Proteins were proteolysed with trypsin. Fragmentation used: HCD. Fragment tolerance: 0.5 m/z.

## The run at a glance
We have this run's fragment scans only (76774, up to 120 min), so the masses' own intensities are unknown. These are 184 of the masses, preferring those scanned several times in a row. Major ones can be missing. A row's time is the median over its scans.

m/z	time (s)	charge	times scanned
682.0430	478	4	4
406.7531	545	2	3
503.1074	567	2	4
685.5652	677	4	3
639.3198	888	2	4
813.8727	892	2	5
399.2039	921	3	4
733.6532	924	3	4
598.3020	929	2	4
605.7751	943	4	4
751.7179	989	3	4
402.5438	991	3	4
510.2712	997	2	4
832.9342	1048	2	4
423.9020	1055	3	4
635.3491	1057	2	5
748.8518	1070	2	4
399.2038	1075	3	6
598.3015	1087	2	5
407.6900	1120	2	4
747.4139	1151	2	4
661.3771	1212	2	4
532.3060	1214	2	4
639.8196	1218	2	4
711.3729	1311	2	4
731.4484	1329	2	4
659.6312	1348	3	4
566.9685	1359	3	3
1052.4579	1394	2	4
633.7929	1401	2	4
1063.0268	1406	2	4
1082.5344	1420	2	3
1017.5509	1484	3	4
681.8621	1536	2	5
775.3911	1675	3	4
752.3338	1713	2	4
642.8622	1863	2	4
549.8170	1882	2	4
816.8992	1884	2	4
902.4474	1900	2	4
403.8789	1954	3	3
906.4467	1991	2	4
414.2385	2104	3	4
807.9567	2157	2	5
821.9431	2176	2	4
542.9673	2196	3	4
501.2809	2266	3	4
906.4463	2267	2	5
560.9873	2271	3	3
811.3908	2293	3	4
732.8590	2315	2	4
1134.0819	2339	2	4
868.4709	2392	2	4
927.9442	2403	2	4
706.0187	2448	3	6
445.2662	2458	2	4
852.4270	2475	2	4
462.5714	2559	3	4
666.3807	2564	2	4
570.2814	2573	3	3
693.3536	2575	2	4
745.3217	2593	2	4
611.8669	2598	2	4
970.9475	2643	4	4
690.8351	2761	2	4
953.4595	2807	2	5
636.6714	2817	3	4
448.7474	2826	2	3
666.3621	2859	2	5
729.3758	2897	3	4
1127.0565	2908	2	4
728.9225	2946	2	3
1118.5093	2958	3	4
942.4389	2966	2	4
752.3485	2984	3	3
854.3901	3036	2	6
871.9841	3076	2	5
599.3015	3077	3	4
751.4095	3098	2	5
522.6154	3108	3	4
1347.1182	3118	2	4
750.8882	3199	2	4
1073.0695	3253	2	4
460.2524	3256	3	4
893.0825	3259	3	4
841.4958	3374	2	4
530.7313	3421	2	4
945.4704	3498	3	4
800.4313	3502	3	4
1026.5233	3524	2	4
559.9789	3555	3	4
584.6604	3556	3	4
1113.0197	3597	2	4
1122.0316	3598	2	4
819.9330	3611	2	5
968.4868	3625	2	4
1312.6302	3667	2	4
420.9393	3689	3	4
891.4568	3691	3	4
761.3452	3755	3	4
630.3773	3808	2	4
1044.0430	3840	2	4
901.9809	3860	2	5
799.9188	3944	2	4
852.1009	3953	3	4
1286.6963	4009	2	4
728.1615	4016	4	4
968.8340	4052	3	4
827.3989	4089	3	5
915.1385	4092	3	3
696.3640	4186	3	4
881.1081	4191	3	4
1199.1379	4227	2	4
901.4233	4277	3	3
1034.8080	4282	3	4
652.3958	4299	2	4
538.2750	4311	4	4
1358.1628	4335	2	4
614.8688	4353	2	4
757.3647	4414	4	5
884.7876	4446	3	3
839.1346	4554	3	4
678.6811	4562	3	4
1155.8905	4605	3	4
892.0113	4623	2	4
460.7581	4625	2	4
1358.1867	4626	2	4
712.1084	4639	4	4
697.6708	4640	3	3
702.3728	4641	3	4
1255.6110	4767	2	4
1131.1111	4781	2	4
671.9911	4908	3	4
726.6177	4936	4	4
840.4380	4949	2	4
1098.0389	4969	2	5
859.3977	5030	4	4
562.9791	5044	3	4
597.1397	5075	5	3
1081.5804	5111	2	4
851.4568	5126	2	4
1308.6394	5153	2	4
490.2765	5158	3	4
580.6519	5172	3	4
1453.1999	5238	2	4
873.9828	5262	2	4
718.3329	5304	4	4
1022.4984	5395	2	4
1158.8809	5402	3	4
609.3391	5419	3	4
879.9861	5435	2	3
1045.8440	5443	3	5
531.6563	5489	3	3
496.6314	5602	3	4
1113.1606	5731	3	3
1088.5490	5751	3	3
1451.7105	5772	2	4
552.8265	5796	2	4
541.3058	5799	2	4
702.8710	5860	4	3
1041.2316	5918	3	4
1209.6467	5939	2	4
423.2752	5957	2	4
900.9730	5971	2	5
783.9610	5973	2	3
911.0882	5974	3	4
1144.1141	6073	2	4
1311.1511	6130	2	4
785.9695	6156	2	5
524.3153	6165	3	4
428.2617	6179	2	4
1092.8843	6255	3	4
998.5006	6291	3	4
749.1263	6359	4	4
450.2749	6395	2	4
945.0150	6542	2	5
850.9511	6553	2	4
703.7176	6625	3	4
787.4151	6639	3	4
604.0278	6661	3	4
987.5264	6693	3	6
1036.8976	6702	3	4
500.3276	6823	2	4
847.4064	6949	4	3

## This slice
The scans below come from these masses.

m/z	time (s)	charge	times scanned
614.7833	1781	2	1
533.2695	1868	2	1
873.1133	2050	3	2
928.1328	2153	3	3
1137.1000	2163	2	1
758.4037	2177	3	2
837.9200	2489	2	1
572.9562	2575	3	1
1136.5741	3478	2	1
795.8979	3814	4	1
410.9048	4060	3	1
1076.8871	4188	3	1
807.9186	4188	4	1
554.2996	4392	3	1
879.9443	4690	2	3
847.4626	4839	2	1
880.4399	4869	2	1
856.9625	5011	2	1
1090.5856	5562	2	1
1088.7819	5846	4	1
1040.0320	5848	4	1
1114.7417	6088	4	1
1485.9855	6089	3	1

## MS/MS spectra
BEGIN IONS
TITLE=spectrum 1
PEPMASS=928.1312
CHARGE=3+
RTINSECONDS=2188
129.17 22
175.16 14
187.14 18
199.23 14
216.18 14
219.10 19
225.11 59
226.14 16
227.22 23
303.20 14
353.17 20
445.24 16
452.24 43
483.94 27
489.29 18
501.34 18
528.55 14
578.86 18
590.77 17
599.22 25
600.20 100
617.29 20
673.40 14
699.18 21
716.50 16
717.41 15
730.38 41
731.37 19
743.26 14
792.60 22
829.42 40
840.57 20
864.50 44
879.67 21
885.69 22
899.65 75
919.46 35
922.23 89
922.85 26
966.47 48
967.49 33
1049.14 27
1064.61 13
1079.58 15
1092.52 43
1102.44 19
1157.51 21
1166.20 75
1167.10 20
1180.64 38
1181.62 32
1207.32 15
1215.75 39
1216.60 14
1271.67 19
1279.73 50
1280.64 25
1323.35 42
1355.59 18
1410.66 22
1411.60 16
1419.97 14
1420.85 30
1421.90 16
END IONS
Shortlist:
1. HSQVFSTAEDNQ(+0.98)SAVTIHVLQGERK 0.60
2. HSQVFSTAEDN(+0.98)QSAVTIHVLQGERK 0.30
The peaks do not settle the modification site.
Identified fragments, taking the likeliest candidate: b2 (225.11); y2 (303.20); b3 (353.17); b4 (452.24); y8++ (483.94); y4 (489.29); y10++ (590.77); b5 (599.22); y5 (617.29); b12++ (673.40); y6 (730.38); y6 iso1 (731.37); b14-H2O++ (743.26); y7 (829.42); b24+++ (879.67); p-H2O+++ (922.23); y8 (966.47); y8 iso1 (967.49); y19++ (1049.14); y9 (1079.58); y20++ (1092.52); b10 (1102.44); y21++ (1166.20); y10 (1180.64); y10 iso1 (1181.62); y22++ (1215.75); y11 (1279.73); y11 iso1 (1280.64); y24++ (1323.35)

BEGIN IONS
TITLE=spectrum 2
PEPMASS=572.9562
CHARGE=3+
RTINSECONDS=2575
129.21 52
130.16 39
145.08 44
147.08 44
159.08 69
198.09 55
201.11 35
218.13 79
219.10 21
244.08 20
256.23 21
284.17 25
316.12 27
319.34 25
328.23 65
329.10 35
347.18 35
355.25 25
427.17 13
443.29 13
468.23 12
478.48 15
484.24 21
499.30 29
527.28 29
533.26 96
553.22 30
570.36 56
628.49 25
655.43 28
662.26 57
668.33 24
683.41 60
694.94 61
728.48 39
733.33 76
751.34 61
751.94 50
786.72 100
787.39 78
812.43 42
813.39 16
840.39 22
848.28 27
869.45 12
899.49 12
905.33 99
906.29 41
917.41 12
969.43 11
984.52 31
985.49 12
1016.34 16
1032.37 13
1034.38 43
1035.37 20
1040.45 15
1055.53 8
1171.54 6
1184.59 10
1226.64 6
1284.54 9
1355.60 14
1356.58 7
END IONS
Shortlist:
1. GSALK(+42.01)ALEGDAEWEAK 0.40
Identified fragments: b2 (145.08); y1 (147.08); imm. W (159.08); b3-H2O (198.09); y2-NH3 (201.11); y2 (218.13); y3 (347.18); b10-NH3++ or b10-H2O++ (484.24); b5 (499.30); y4 (533.26); b6-NH3 (553.22); b6 (570.36); a7 (655.43); y5 (662.26); b7 (683.41); y12++ (694.94); y6 (733.33); y13++ (751.34); y14++ (786.72); b8 (812.43); b8 iso1 (813.39); y7 (848.28); b9 (869.45); y8 (905.33); y8 iso1 (906.29); b10 (984.52); b10 iso1 (985.49); y9 (1034.38); y9 iso1 (1035.37); b11 (1055.53); b12 (1184.59)

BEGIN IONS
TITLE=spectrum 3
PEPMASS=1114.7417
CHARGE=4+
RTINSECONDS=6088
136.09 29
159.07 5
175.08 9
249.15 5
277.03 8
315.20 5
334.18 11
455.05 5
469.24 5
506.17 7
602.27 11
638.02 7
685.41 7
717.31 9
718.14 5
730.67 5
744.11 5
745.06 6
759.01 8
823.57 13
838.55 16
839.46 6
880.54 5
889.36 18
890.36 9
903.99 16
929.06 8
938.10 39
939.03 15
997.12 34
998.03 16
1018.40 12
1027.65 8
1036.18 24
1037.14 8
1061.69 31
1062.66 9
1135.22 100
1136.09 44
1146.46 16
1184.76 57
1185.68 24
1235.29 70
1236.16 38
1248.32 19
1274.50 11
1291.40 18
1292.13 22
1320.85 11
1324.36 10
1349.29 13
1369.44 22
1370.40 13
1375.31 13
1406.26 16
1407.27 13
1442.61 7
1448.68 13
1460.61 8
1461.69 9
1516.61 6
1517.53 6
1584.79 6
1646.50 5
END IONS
Shortlist:
1. IGYYAQDHEYEFENDLTVFEWMSQWKQEGDDEQAVR 0.99
Identified fragments: imm. Y (136.09); imm. W (159.07); y1 (175.08); b4++ (249.15); b3 (334.18); a4 (469.24); y5 (602.27); y11++ (638.02); b11++ (685.41); y6 (717.31); y6 iso1 (718.14); y12++ (730.67); b12++ (759.01); b13++ (823.57); y14++ (838.55); b14++ (880.54); y8 (889.36); y8 iso1 (890.36); y15++ (903.99); b15++ or y23+++ (938.10); y16++ (997.12); y9 (1018.40); y17++ (1061.69); y18++ (1135.22); y10 (1146.46); y19++ (1184.76); y20++ (1235.29); y11 (1274.50); y32+++ (1320.85); y22++ (1349.29); b11 (1369.44); b11 iso1 (1370.40); y33+++ (1375.31); y23++ (1406.26); y12-H2O (1442.61); y35+++ (1448.68); y12 (1460.61); y24-H2O++ (1461.69); b12 (1516.61); b12 iso1 (1517.53)

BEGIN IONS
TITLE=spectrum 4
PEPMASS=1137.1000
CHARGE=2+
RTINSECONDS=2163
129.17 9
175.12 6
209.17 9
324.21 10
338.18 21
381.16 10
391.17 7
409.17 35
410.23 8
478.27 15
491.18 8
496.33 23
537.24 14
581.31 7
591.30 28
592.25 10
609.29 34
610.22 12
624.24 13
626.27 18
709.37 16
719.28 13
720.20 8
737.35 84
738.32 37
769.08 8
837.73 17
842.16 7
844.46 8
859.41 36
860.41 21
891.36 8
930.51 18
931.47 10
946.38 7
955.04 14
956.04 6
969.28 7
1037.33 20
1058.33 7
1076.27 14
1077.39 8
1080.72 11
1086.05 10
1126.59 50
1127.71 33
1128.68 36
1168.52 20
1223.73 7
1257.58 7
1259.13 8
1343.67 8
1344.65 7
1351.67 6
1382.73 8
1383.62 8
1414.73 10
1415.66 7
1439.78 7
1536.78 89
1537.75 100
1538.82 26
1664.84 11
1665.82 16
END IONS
Shortlist:
1. ISHASLQPGGQAPVAPSALSAGTR 0.99
Identified fragments: y1 (175.12); b3 (338.18); a4 (381.16); b4-H2O (391.17); b4 (409.17); b4 iso1 (410.23); b5-H2O (478.27); y5 (491.18); b5 (496.33); a6 (581.31); b6-H2O (591.30); b6-H2O iso1 (592.25); b6 (609.29); b6 iso1 (610.22); a7 (709.37); b7-H2O (719.28); b7-H2O iso1 (720.20); b7 (737.35); b7 iso1 (738.32); y17++ (769.08); y9 (859.41); y9 iso1 (860.41); b9 (891.36); y10 (930.51); y22++ (1037.33); y23++ (1080.72); y12 (1126.59); y12 iso1 (1127.71); b14 (1343.67); b14 iso1 (1344.65); y15 (1382.73); y15 iso1 (1383.62); b15 (1414.73); b15 iso1 (1415.66); y16 (1439.78); y17 (1536.78); y17 iso1 (1537.75); y18 (1664.84)

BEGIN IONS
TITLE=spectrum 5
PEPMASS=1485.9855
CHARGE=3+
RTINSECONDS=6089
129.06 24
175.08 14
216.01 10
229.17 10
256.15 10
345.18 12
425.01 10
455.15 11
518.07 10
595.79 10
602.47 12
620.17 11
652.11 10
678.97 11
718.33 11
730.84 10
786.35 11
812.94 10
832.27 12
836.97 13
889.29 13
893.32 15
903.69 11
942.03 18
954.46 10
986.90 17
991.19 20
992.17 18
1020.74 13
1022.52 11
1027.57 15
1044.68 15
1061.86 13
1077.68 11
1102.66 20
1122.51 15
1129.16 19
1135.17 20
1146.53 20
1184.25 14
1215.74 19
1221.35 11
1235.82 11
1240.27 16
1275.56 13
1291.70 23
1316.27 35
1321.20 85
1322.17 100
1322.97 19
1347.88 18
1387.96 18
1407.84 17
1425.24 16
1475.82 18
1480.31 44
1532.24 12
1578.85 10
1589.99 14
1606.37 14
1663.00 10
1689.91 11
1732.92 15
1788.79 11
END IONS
The same neutral mass as scan 3, in a different charge state and at about the same time. Recurring here: scan 3's y1, y5, y8, y10, y12++ and y18++.
Shortlist:
1. IGYYAQDHEYEFENDLTVFEWMSQWKQEGDDEQAVR 0.90
Identified fragments: y1 (175.08); y2-H2O (256.15); y3 (345.18); y5 (602.47); y12++ (730.84); y7 (832.27); y8 (889.29); y18++ (1135.17); y10 (1146.53); y21++ (1291.70); p-H2O+++ (1480.31); y15-H2O (1788.79)

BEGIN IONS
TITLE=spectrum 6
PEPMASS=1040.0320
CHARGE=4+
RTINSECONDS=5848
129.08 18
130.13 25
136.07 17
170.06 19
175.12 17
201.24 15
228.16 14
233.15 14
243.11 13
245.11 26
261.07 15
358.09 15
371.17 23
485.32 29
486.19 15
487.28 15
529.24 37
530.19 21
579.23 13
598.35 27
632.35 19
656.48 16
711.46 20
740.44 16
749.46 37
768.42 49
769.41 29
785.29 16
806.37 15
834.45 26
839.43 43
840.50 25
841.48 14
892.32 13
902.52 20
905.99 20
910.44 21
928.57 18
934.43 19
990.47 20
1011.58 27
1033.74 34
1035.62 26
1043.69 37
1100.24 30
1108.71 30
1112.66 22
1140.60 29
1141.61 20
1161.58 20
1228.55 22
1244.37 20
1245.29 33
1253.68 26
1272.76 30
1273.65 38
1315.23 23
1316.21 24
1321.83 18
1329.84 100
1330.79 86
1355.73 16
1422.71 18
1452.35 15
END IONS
Shortlist:
1. SLADIQQRYPHLPYQFQASEN(+0.98)GLPM(+15.99)IETAAGLLNPVR isolated at M+2 0.85
Identified fragments: imm. Y (136.07); y1 (175.12); b2 (201.24); y4++ (243.11); y3 (371.17); y4 (485.32); y5 (598.35); y6 (711.46); y14++ (749.46); y7 (768.42); y7 iso1 (769.41); y16++ (834.45); y8 (839.43); y8 iso1 (840.50); b15++ (905.99); y9 (910.44); y10 (1011.58); y20++ (1035.62); b17++ (1043.69); y11 (1140.60); y11 iso1 (1141.61); y12 (1253.68); b22++ (1272.76); b23++ (1329.84); b12 (1422.71)

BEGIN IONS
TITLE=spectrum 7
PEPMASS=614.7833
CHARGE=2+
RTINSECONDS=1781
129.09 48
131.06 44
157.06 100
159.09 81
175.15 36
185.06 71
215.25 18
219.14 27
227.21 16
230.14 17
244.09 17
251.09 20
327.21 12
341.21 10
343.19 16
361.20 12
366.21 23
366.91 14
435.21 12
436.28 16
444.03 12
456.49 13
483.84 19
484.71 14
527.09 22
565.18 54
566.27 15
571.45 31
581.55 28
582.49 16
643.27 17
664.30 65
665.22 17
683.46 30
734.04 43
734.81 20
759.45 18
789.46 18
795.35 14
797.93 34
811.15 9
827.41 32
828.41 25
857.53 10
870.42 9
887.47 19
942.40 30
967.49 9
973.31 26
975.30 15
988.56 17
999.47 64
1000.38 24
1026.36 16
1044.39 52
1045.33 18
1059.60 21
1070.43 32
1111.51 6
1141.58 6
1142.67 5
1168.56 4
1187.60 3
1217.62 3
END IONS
Shortlist:
1. SAAGN(+0.98)YVFNER 0.85
2. SAAGNYVFN(+0.98)ER 0.05
The peaks do not settle the modification site.
Identified fragments, taking the likeliest candidate: a2 (131.06); y1-H2O (157.06); b2 (159.09); y1 (175.15); b3 (230.14); b6 or y4 (565.18); y10++ (571.45); y5 (664.30); y5 iso1 (665.22); y6 (827.41); y7 (942.40); y8 (999.47); y8 iso1 (1000.38); y9 (1070.43); y10 (1141.58); y10 iso1 (1142.67)

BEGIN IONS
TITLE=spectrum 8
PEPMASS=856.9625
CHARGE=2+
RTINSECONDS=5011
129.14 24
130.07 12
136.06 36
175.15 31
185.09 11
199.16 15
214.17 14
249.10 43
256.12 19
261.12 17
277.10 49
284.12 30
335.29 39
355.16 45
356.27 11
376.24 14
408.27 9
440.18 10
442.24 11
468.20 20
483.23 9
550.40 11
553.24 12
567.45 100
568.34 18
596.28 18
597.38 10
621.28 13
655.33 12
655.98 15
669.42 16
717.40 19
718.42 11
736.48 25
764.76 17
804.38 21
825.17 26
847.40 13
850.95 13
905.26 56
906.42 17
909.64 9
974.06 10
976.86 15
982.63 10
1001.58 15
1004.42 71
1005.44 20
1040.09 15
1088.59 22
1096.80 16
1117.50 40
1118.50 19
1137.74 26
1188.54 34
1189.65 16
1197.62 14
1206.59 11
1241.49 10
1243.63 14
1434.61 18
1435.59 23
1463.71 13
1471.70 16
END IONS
Shortlist:
1. AGIPWAIVTSGSMPVAR 0.99
Identified fragments: b2 (129.14); y1 (175.15); a3 (214.17); y4 (442.24); b6 (596.28); y7 (717.40); y7 iso1 (718.42); y14++ (736.48); y8 (804.38); y9 (905.26); y9 iso1 (906.42); b9 (909.64); y10 (1004.42); y10 iso1 (1005.44); y11 (1117.50); y11 iso1 (1118.50); y12 (1188.54); y12 iso1 (1189.65); y14 (1471.70)

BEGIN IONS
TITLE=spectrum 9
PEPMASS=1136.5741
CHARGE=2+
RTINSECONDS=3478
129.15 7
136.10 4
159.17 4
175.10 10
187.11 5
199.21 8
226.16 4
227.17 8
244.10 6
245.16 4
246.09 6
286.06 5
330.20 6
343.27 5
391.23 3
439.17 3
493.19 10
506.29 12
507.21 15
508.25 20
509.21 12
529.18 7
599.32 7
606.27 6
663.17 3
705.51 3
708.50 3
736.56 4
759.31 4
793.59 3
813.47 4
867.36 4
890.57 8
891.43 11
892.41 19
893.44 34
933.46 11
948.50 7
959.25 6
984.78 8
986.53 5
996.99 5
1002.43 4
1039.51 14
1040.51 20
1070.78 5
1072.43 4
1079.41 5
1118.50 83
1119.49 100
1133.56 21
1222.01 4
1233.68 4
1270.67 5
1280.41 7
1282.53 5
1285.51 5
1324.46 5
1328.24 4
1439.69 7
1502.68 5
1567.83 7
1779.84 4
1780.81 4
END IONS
Shortlist:
1. DVDYIVKDGEVIIVDEHTGR 0.99
Identified fragments: imm. Y (136.10); y1 (175.10); a2 (187.11); b3 (330.20); b4 (493.19); y5 (599.32); b5 (606.27); y7 (813.47); y16++ (890.57); b16-H2O++ or b16-NH3++ (893.44); b8 (948.50); y9 (1039.51); b19-H2O++ (1040.51); b11 (1233.68); y13 (1439.69); y14 (1567.83); y16 (1779.84); y16 iso1 (1780.81)

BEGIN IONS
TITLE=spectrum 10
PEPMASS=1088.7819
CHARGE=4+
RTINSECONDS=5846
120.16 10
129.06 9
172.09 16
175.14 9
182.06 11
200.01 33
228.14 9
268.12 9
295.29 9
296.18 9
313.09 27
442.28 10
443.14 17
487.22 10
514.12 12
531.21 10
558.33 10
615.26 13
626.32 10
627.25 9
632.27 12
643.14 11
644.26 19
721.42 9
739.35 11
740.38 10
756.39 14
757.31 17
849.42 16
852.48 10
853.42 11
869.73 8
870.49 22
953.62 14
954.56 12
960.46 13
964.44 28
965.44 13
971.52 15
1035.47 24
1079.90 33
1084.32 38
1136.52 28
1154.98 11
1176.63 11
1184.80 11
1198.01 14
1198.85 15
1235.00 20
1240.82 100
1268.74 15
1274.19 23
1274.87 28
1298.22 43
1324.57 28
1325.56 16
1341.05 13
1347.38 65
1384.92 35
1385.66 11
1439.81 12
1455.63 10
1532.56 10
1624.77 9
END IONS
Shortlist:
1. QAIFATPAFQVDGKFDNSRYN(+0.98)GILNQMGMTADQYAQALR 0.40
2. QAIFATPAFQVDGKFDNSRYNGILNQMGMTADQYAQALR isolated at M+1 0.35
3. QAIFATPAFQVDGKFDNSRYNGILN(+0.98)QMGMTADQYAQALR 0.10
4. QAIFATPAFQVDGKFDN(+0.98)SRYNGILNQMGMTADQYAQALR 0.05
Identified fragments, taking the likeliest candidate: imm. F (120.16); a2 (172.09); y1 (175.14); b2-H2O (182.06); b2 (200.01); b3 (313.09); b4-H2O (442.28); b4-NH3 (443.14); y4 (487.22); b5 (531.21); y5 (558.33); b6-NH3 (615.26); b6 (632.27); y6 (721.42); y7 (849.42); y8 (964.44); y8 iso1 (965.44); y9 (1035.47); p-H2O++++ (1084.32); y10 (1136.52); y33+++ (1240.82); y34+++ (1274.87); y35+++ (1298.22); y12 (1324.57); y12 iso1 (1325.56); y36+++ (1347.38); y37+++ or b25++ (1384.92); y25++ (1439.81); y13 (1455.63); y27++ (1532.56)

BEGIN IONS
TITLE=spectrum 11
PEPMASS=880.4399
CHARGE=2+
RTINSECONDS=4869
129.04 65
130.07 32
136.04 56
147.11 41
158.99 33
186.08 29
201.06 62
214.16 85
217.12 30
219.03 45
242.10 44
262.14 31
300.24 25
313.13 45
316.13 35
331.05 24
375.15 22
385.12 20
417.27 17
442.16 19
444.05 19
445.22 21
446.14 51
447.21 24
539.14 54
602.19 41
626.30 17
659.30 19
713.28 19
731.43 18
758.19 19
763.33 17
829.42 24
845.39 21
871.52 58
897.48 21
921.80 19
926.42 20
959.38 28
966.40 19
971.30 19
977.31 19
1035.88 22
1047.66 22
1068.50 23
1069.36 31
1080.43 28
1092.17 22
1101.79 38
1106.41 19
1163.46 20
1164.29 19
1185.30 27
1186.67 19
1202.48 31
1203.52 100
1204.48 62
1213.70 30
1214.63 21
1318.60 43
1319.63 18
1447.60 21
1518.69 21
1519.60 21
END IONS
Shortlist:
1. QLAEDPFNNWVALN(+0.98)K 0.98
Identified fragments: y1-H2O (129.04); y1 (147.11); imm. W (158.99); a2 (214.16); b2 (242.10); y2 (262.14); b3 (313.13); y3 (375.15); b4 (442.16); y4 (446.14); b5-H2O (539.14); y10++ (602.19); a6 (626.30); y6-H2O (713.28); y6 (731.43); y7 (845.39); p-H2O++ (871.52); y8 (959.38); y9 (1106.41); y10 (1203.52); y10 iso1 (1204.48); y11 (1318.60); y11 iso1 (1319.63); y12 (1447.60); y13 (1518.69); y13 iso1 (1519.60)

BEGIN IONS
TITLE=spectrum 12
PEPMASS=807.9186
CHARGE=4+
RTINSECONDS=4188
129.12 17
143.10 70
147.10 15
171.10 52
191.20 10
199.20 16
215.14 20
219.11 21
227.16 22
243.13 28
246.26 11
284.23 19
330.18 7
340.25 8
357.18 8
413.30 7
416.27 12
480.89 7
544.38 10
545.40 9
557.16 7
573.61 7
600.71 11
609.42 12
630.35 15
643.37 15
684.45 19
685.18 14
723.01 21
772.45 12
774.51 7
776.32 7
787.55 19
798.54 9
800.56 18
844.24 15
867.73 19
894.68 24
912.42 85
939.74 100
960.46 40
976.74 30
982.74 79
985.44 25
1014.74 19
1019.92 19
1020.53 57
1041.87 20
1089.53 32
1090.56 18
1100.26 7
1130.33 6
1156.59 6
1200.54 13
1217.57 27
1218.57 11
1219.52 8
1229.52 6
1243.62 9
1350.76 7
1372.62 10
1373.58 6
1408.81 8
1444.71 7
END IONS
Shortlist:
1. AVIESENSAERDQLLENLQEGMEVKGIVK 0.99
Identified fragments: y1-H2O (129.12); a2 (143.10); y1 (147.10); b2 (171.10); y2 (246.26); b3 (284.23); b4 (413.30); y4 (416.27); y9++ (480.89); y5 (544.38); y16+++ (600.71); y11++ (609.42); y6 (643.37); y13++ (723.01); y7 (772.45); y14++ (787.55); y21+++ (800.56); y15++ (844.24); y23+++ (867.73); y25+++ (939.74); y9 (960.46); y26+++ (982.74); y27+++ (1020.53); y10 (1089.53); y10 iso1 (1090.56); y19++ (1100.26); y11-NH3 or y21++ (1200.54); y11 (1217.57); y11 iso1 (1218.57); b22++ (1229.52); y22++ (1243.62); y25++ (1408.81); y13 (1444.71)

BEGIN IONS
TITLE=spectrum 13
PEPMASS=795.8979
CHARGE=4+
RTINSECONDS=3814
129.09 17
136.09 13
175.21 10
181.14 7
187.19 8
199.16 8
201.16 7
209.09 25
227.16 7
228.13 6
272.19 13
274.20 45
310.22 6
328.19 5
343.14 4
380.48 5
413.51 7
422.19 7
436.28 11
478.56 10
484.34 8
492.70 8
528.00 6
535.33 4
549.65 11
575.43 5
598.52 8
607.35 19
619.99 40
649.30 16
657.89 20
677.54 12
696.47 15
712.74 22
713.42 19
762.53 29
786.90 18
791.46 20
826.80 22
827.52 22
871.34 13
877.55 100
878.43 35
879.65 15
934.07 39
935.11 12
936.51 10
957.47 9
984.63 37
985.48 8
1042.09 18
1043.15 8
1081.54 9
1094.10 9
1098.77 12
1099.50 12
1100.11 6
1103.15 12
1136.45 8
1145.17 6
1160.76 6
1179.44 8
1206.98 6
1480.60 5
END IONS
Shortlist:
1. KFAHSN(+0.98)GQLNDTLTEVADGTLRDLGHDVR 0.50
2. KFAHSNGQLN(+0.98)DTLTEVADGTLRDLGHDVR 0.40
3. KFAHSNGQ(+0.98)LNDTLTEVADGTLRDLGHDVR 0.10
The peaks do not settle the modification site.
Identified fragments, taking the likeliest candidate: y1 (175.21); y2 (274.20); b8++ (436.28); b4 (484.34); b9++ (492.70); b11++ (607.35); y11++ (619.99); b12++ (657.89); y12++ (677.54); y6 (696.47); y14++ (762.53); y15++ or y23-H2O+++ (826.80); b8 (871.34); y16++ (877.55); y17++ (934.07); b9 or y18++ (984.63); y19++ or b20-H2O++ (1042.09); b10-NH3 (1081.54); b10 or b21-H2O++ (1098.77); y20++ (1099.50)

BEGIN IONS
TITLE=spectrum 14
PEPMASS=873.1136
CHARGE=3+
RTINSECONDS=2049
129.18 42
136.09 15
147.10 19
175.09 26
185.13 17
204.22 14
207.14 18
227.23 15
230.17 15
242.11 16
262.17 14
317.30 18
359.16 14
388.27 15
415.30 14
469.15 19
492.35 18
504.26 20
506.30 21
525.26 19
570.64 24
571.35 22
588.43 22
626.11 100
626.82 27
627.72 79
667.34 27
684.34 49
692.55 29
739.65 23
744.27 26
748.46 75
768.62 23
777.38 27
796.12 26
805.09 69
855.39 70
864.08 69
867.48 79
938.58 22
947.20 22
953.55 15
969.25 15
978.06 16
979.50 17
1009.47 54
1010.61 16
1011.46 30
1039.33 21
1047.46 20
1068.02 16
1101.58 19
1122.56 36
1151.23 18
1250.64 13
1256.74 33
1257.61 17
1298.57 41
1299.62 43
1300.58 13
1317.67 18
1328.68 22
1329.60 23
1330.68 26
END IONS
Shortlist:
1. VRNNEFNHENLQLGINEAHALGK 0.99
Identified fragments: y1 (147.10); y2 (204.22); y3 (317.30); y4 (388.27); b8++ (506.30); y5 (525.26); b9++ (570.64); y12++ (626.11); b10++ (627.72); b11++ (684.34); b19+++ or y20-H2O+++ (744.27); b12++ (748.46); b13++ (805.09); p-H2O+++ (867.48); b16++ (947.20); y10 (1009.47); y10 iso1 (1010.61); b8 or b17++ (1011.46); b18++ (1047.46); y19++ (1068.02); y11 (1122.56); b20++ (1151.23); y12 (1250.64)

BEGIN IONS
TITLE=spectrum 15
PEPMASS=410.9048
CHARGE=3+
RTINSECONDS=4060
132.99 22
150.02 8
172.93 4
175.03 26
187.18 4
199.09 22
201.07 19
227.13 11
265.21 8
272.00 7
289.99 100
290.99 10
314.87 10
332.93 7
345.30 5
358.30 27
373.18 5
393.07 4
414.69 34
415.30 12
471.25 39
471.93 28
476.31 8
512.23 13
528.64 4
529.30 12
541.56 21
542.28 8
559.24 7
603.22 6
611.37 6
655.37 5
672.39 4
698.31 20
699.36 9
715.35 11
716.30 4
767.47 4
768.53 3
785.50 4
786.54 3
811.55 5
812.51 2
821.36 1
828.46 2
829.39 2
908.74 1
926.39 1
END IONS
Shortlist:
1. VMLGASRDLLR 0.40
Identified fragments: y1 (175.03); y3++ or b4++ (201.07); b7++ (358.30); a4 (373.18); b10++ (528.64); b6 (559.24); y5-NH3 (655.37); y5 (672.39); b7-NH3 (698.31); b7-NH3 iso1 (699.36); b7 (715.35); b7 iso1 (716.30)

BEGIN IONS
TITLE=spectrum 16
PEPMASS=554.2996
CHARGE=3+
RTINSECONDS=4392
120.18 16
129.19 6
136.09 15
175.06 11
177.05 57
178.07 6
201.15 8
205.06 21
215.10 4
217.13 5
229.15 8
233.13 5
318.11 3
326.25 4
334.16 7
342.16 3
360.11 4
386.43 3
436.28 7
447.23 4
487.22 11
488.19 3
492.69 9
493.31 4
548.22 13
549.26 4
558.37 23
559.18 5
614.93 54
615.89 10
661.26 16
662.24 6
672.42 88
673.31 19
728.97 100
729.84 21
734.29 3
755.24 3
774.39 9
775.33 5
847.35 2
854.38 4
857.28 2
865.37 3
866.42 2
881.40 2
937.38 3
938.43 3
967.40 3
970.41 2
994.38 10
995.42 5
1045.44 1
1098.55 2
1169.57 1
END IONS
Shortlist:
1. GFLDLMLVREPSQR 0.99
Identified fragments: imm. F (120.18); y1 (175.06); a2 (177.05); b2 (205.06); b3 (318.11); y4 (487.22); y4 iso1 (488.19); y8++ (492.69); p-H2O+++ (548.22); y9++ (558.37); y10++ (614.93); y11++ (672.42); y12++ (728.97); y7-NH3 (854.38); b9 (1045.44); y9-NH3 (1098.55)

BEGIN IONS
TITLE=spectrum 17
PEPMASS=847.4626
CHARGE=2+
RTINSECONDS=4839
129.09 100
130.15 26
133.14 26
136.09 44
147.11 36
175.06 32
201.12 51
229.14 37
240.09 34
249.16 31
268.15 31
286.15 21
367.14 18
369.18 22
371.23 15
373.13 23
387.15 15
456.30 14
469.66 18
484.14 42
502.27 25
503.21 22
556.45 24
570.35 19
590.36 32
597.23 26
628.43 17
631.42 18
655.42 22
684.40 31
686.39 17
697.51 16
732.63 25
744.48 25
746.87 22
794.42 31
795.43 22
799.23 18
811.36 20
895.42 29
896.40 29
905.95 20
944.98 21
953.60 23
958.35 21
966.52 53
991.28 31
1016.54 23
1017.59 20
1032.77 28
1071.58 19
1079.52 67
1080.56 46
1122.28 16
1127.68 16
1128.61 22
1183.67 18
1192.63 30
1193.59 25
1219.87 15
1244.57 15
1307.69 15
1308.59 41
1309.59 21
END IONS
Shortlist:
1. DLDGTILATGFPFKAK 0.98
Identified fragments: y1-H2O (129.09); y1 (147.11); a2 (201.12); b2 (229.14); a4 (373.13); b5-H2O (484.14); b5 (502.27); y5 (590.36); b6-H2O (597.23); y7 (794.42); y8 (895.42); y9 (966.52); y10 (1079.52); y10 iso1 (1080.56); b12-H2O (1183.67); y11 (1192.63); y11 iso1 (1193.59)

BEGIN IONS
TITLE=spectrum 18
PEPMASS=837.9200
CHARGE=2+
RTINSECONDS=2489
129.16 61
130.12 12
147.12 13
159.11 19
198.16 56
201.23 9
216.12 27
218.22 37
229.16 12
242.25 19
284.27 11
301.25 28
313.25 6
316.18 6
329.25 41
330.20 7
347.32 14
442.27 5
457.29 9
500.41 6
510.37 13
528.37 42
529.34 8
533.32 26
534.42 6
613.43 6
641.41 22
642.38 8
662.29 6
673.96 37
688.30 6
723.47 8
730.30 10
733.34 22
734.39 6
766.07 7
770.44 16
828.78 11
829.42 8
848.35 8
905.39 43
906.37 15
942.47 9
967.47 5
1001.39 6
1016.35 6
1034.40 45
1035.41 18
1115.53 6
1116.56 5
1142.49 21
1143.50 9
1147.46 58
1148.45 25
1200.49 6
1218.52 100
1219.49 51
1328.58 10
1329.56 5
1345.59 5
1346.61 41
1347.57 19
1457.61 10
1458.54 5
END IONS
Shortlist:
1. GSALKALEGDAEWEAK 0.99
Identified fragments: y1-H2O (129.16); y1 (147.12); imm. W (159.11); b3-H2O (198.16); b3 (216.12); y2 (218.22); a4 (301.25); b4 (329.25); y3 (347.32); b5 (457.29); a6 (500.41); b6-H2O (510.37); b6 (528.37); b6 iso1 (529.34); y4 (533.32); y4 iso1 (534.42); a7 (613.43); b7 (641.41); b7 iso1 (642.38); y5 (662.29); y12++ (673.96); y13++ (730.30); y6 (733.34); y6 iso1 (734.39); y14++ (766.07); b8 (770.44); p-H2O++ (828.78); y7 (848.35); y8 (905.39); y8 iso1 (906.37); b10 (942.47); y9-H2O (1016.35); y9 (1034.40); y9 iso1 (1035.41); b12 (1142.49); b12 iso1 (1143.50); y10 (1147.46); y10 iso1 (1148.45); y11-H2O (1200.49); y11 (1218.52); y11 iso1 (1219.49); b13 (1328.58); y12 (1346.61); y12 iso1 (1347.57); b14 (1457.61); b14 iso1 (1458.54)

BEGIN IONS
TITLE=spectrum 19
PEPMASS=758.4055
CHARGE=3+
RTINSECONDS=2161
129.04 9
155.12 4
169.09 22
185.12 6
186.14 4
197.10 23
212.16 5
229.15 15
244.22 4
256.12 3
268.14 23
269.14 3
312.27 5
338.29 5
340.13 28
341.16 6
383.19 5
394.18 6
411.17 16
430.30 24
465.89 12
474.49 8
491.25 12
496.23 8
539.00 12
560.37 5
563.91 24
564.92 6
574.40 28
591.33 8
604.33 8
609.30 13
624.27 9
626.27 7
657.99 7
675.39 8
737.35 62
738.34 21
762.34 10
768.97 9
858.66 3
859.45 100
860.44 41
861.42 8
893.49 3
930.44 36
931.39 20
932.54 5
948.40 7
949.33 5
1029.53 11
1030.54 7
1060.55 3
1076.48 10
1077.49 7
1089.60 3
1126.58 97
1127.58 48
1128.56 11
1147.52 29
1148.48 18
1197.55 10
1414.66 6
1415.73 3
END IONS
The same neutral mass as scan 4, in a different charge state and at about the same time. Shared peaks include that scan's b6, b7, b15, y5, y9, y10, y12 and y17++.
Shortlist:
1. ISHASLQPGGQAPVAPSALSAGTR 0.99
Identified fragments: y9++ (430.30); y10++ or b10-H2O++ (465.89); y5 (491.25); b5 (496.23); b11++ (539.00); y12++ (563.91); b12++ (574.40); b6-H2O (591.33); y6 (604.33); b6 (609.30); y7 (675.39); b7 (737.35); b7 iso1 (738.34); y8 (762.34); y17++ (768.97); y9 (859.45); y9 iso1 (860.44); y10 (930.44); b10 (948.40); b10 iso1 (949.33); y11 (1029.53); y11 iso1 (1030.54); b11 (1076.48); b11 iso1 (1077.49); y12 (1126.58); y12 iso1 (1127.58); b12 (1147.52); b12 iso1 (1148.48); y13 (1197.55); b15 (1414.66); b15 iso1 (1415.73)

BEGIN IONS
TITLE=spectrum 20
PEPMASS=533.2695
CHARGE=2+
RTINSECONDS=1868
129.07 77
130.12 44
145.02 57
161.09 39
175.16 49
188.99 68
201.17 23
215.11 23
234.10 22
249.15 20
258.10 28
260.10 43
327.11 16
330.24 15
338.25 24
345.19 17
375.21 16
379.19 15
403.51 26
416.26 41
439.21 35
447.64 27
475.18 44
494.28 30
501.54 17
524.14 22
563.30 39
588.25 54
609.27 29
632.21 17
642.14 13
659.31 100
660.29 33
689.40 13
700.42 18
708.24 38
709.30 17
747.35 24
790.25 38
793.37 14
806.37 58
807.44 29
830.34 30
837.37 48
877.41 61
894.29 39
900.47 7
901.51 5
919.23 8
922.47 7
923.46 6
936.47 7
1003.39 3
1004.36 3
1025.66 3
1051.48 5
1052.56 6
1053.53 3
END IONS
Shortlist:
1. GMAFALHYR 0.99
Identified fragments: a2 (161.09); y1 (175.16); b2 (188.99); b3 (260.10); y5++ (330.24); y2 (338.25); y7++ (439.21); y3 (475.18); p-H2O++ (524.14); y4 (588.25); y5 (659.31); y5 iso1 (660.29); y6 (806.37); y6 iso1 (807.44); y7 (877.41)

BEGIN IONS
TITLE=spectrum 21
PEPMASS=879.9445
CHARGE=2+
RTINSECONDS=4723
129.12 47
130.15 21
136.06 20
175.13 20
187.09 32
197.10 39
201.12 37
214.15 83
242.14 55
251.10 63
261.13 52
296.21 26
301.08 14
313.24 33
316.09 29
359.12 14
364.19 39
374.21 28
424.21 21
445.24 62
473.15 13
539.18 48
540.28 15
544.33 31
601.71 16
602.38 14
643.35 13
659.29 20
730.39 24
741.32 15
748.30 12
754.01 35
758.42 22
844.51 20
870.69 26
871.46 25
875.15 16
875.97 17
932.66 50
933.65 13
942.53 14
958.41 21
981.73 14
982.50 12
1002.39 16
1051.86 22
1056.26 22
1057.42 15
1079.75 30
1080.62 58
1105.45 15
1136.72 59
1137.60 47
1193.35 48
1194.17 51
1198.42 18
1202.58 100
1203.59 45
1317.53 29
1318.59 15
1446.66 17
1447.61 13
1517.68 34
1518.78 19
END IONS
Against scan 11, this peptide measures about 0.99 Da lighter. Shared peaks include scan 11's b2, b3 and y10++.
Shortlist:
1. QLAEDPFNNWVALNK 0.99
Identified fragments: y1-H2O (129.12); a2 (214.15); b2 (242.14); y2 (261.13); b3-NH3 (296.21); b3 (313.24); y3 (374.21); b4-H2O (424.21); y4 (445.24); b5-H2O (539.18); y5 (544.33); y10++ (601.71); y11++ (659.29); y6 (730.39); y7 (844.51); y8 (958.41); y9 (1105.45); b10-NH3 (1198.42); y10 (1202.58); y10 iso1 (1203.59); y11 (1317.53); y11 iso1 (1318.59); y12 (1446.66); y12 iso1 (1447.61); y13 (1517.68); y13 iso1 (1518.78)

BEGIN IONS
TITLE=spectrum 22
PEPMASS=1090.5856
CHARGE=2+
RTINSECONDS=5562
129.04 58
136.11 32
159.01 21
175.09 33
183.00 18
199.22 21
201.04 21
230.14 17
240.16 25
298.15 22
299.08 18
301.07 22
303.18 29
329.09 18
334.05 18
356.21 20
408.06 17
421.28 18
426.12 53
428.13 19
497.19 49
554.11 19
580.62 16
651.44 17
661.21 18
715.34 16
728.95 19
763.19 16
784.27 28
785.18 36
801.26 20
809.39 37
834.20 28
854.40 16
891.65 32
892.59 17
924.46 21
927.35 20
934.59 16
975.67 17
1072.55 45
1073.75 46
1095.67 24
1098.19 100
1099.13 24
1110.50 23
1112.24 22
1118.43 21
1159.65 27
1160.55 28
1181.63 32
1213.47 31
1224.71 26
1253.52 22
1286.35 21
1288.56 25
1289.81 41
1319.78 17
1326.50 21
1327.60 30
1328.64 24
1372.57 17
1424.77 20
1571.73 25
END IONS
Shortlist: no peptide assigned

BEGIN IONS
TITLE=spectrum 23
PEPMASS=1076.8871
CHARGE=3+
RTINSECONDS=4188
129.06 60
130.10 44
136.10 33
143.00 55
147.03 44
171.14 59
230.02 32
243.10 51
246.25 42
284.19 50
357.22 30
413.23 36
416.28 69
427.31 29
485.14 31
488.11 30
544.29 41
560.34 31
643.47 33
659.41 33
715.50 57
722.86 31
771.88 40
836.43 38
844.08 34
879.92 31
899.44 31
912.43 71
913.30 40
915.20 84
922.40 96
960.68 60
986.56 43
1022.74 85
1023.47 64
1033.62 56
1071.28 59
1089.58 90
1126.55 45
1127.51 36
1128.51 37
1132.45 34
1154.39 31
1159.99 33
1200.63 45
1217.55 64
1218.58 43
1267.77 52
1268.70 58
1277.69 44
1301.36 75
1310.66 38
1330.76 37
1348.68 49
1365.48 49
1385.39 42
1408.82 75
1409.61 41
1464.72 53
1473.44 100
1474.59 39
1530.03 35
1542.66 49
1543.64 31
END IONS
The same neutral mass as scan 12, in a different charge state and at about the same time. The peaks in common include scan 12's y4, y5, y6, y9, y10, y11, y15++ and y25++.
Shortlist:
1. AVIESENSAERDQLLENLQEGMEVKGIVK 0.99
Identified fragments: y1-H2O (129.06); a2 (143.00); y1 (147.03); b2 (171.14); y2 (246.25); b3 (284.19); b4 (413.23); y4 (416.28); y5 (544.29); y6 (643.47); b13++ (715.50); b14++ (771.88); y15++ (844.08); y9 (960.68); y10 (1089.58); y11 (1217.55); y11 iso1 (1218.58); y12 (1330.76); y24++ (1365.48); y25++ (1408.82); y26++ (1473.44); y27++ (1530.03); b14 (1542.66); b14 iso1 (1543.64)

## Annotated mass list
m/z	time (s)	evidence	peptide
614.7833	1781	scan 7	SAAGN(+0.98)YVFNER (site uncertain)
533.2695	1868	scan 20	GMAFALHYR
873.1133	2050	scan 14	VRNNEFNHENLQLGINEAHALGK
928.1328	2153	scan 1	HSQVFSTAEDNQ(+0.98)SAVTIHVLQGERK (site uncertain)
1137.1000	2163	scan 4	ISHASLQPGGQAPVAPSALSAGTR
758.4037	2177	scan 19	ISHASLQPGGQAPVAPSALSAGTR
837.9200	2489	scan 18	GSALKALEGDAEWEAK
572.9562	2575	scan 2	GSALK(+42.01)ALEGDAEWEAK (only a guess)
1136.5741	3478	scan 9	DVDYIVKDGEVIIVDEHTGR
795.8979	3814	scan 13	KFAHSN(+0.98)GQLNDTLTEVADGTLRDLGHDVR (site uncertain)
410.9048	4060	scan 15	VMLGASRDLLR (only a guess)
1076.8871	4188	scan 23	AVIESENSAERDQLLENLQEGMEVKGIVK
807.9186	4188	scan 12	AVIESENSAERDQLLENLQEGMEVKGIVK
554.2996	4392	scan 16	GFLDLMLVREPSQR
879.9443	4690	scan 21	QLAEDPFNNWVALNK
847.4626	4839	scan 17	DLDGTILATGFPFKAK
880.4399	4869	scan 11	QLAEDPFNNWVALN(+0.98)K
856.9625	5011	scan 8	AGIPWAIVTSGSMPVAR
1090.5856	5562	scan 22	unknown
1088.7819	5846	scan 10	QAIFATPAFQVDGKFDNSRYN(+0.98)GILNQMGMTADQYAQALR (modification uncertain)
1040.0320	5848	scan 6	SLADIQQRYPHLPYQFQASEN(+0.98)GLPM(+15.99)IETAAGLLNPVR isolated at M+2
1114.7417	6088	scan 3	IGYYAQDHEYEFENDLTVFEWMSQWKQEGDDEQAVR
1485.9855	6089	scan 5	IGYYAQDHEYEFENDLTVFEWMSQWKQEGDDEQAVR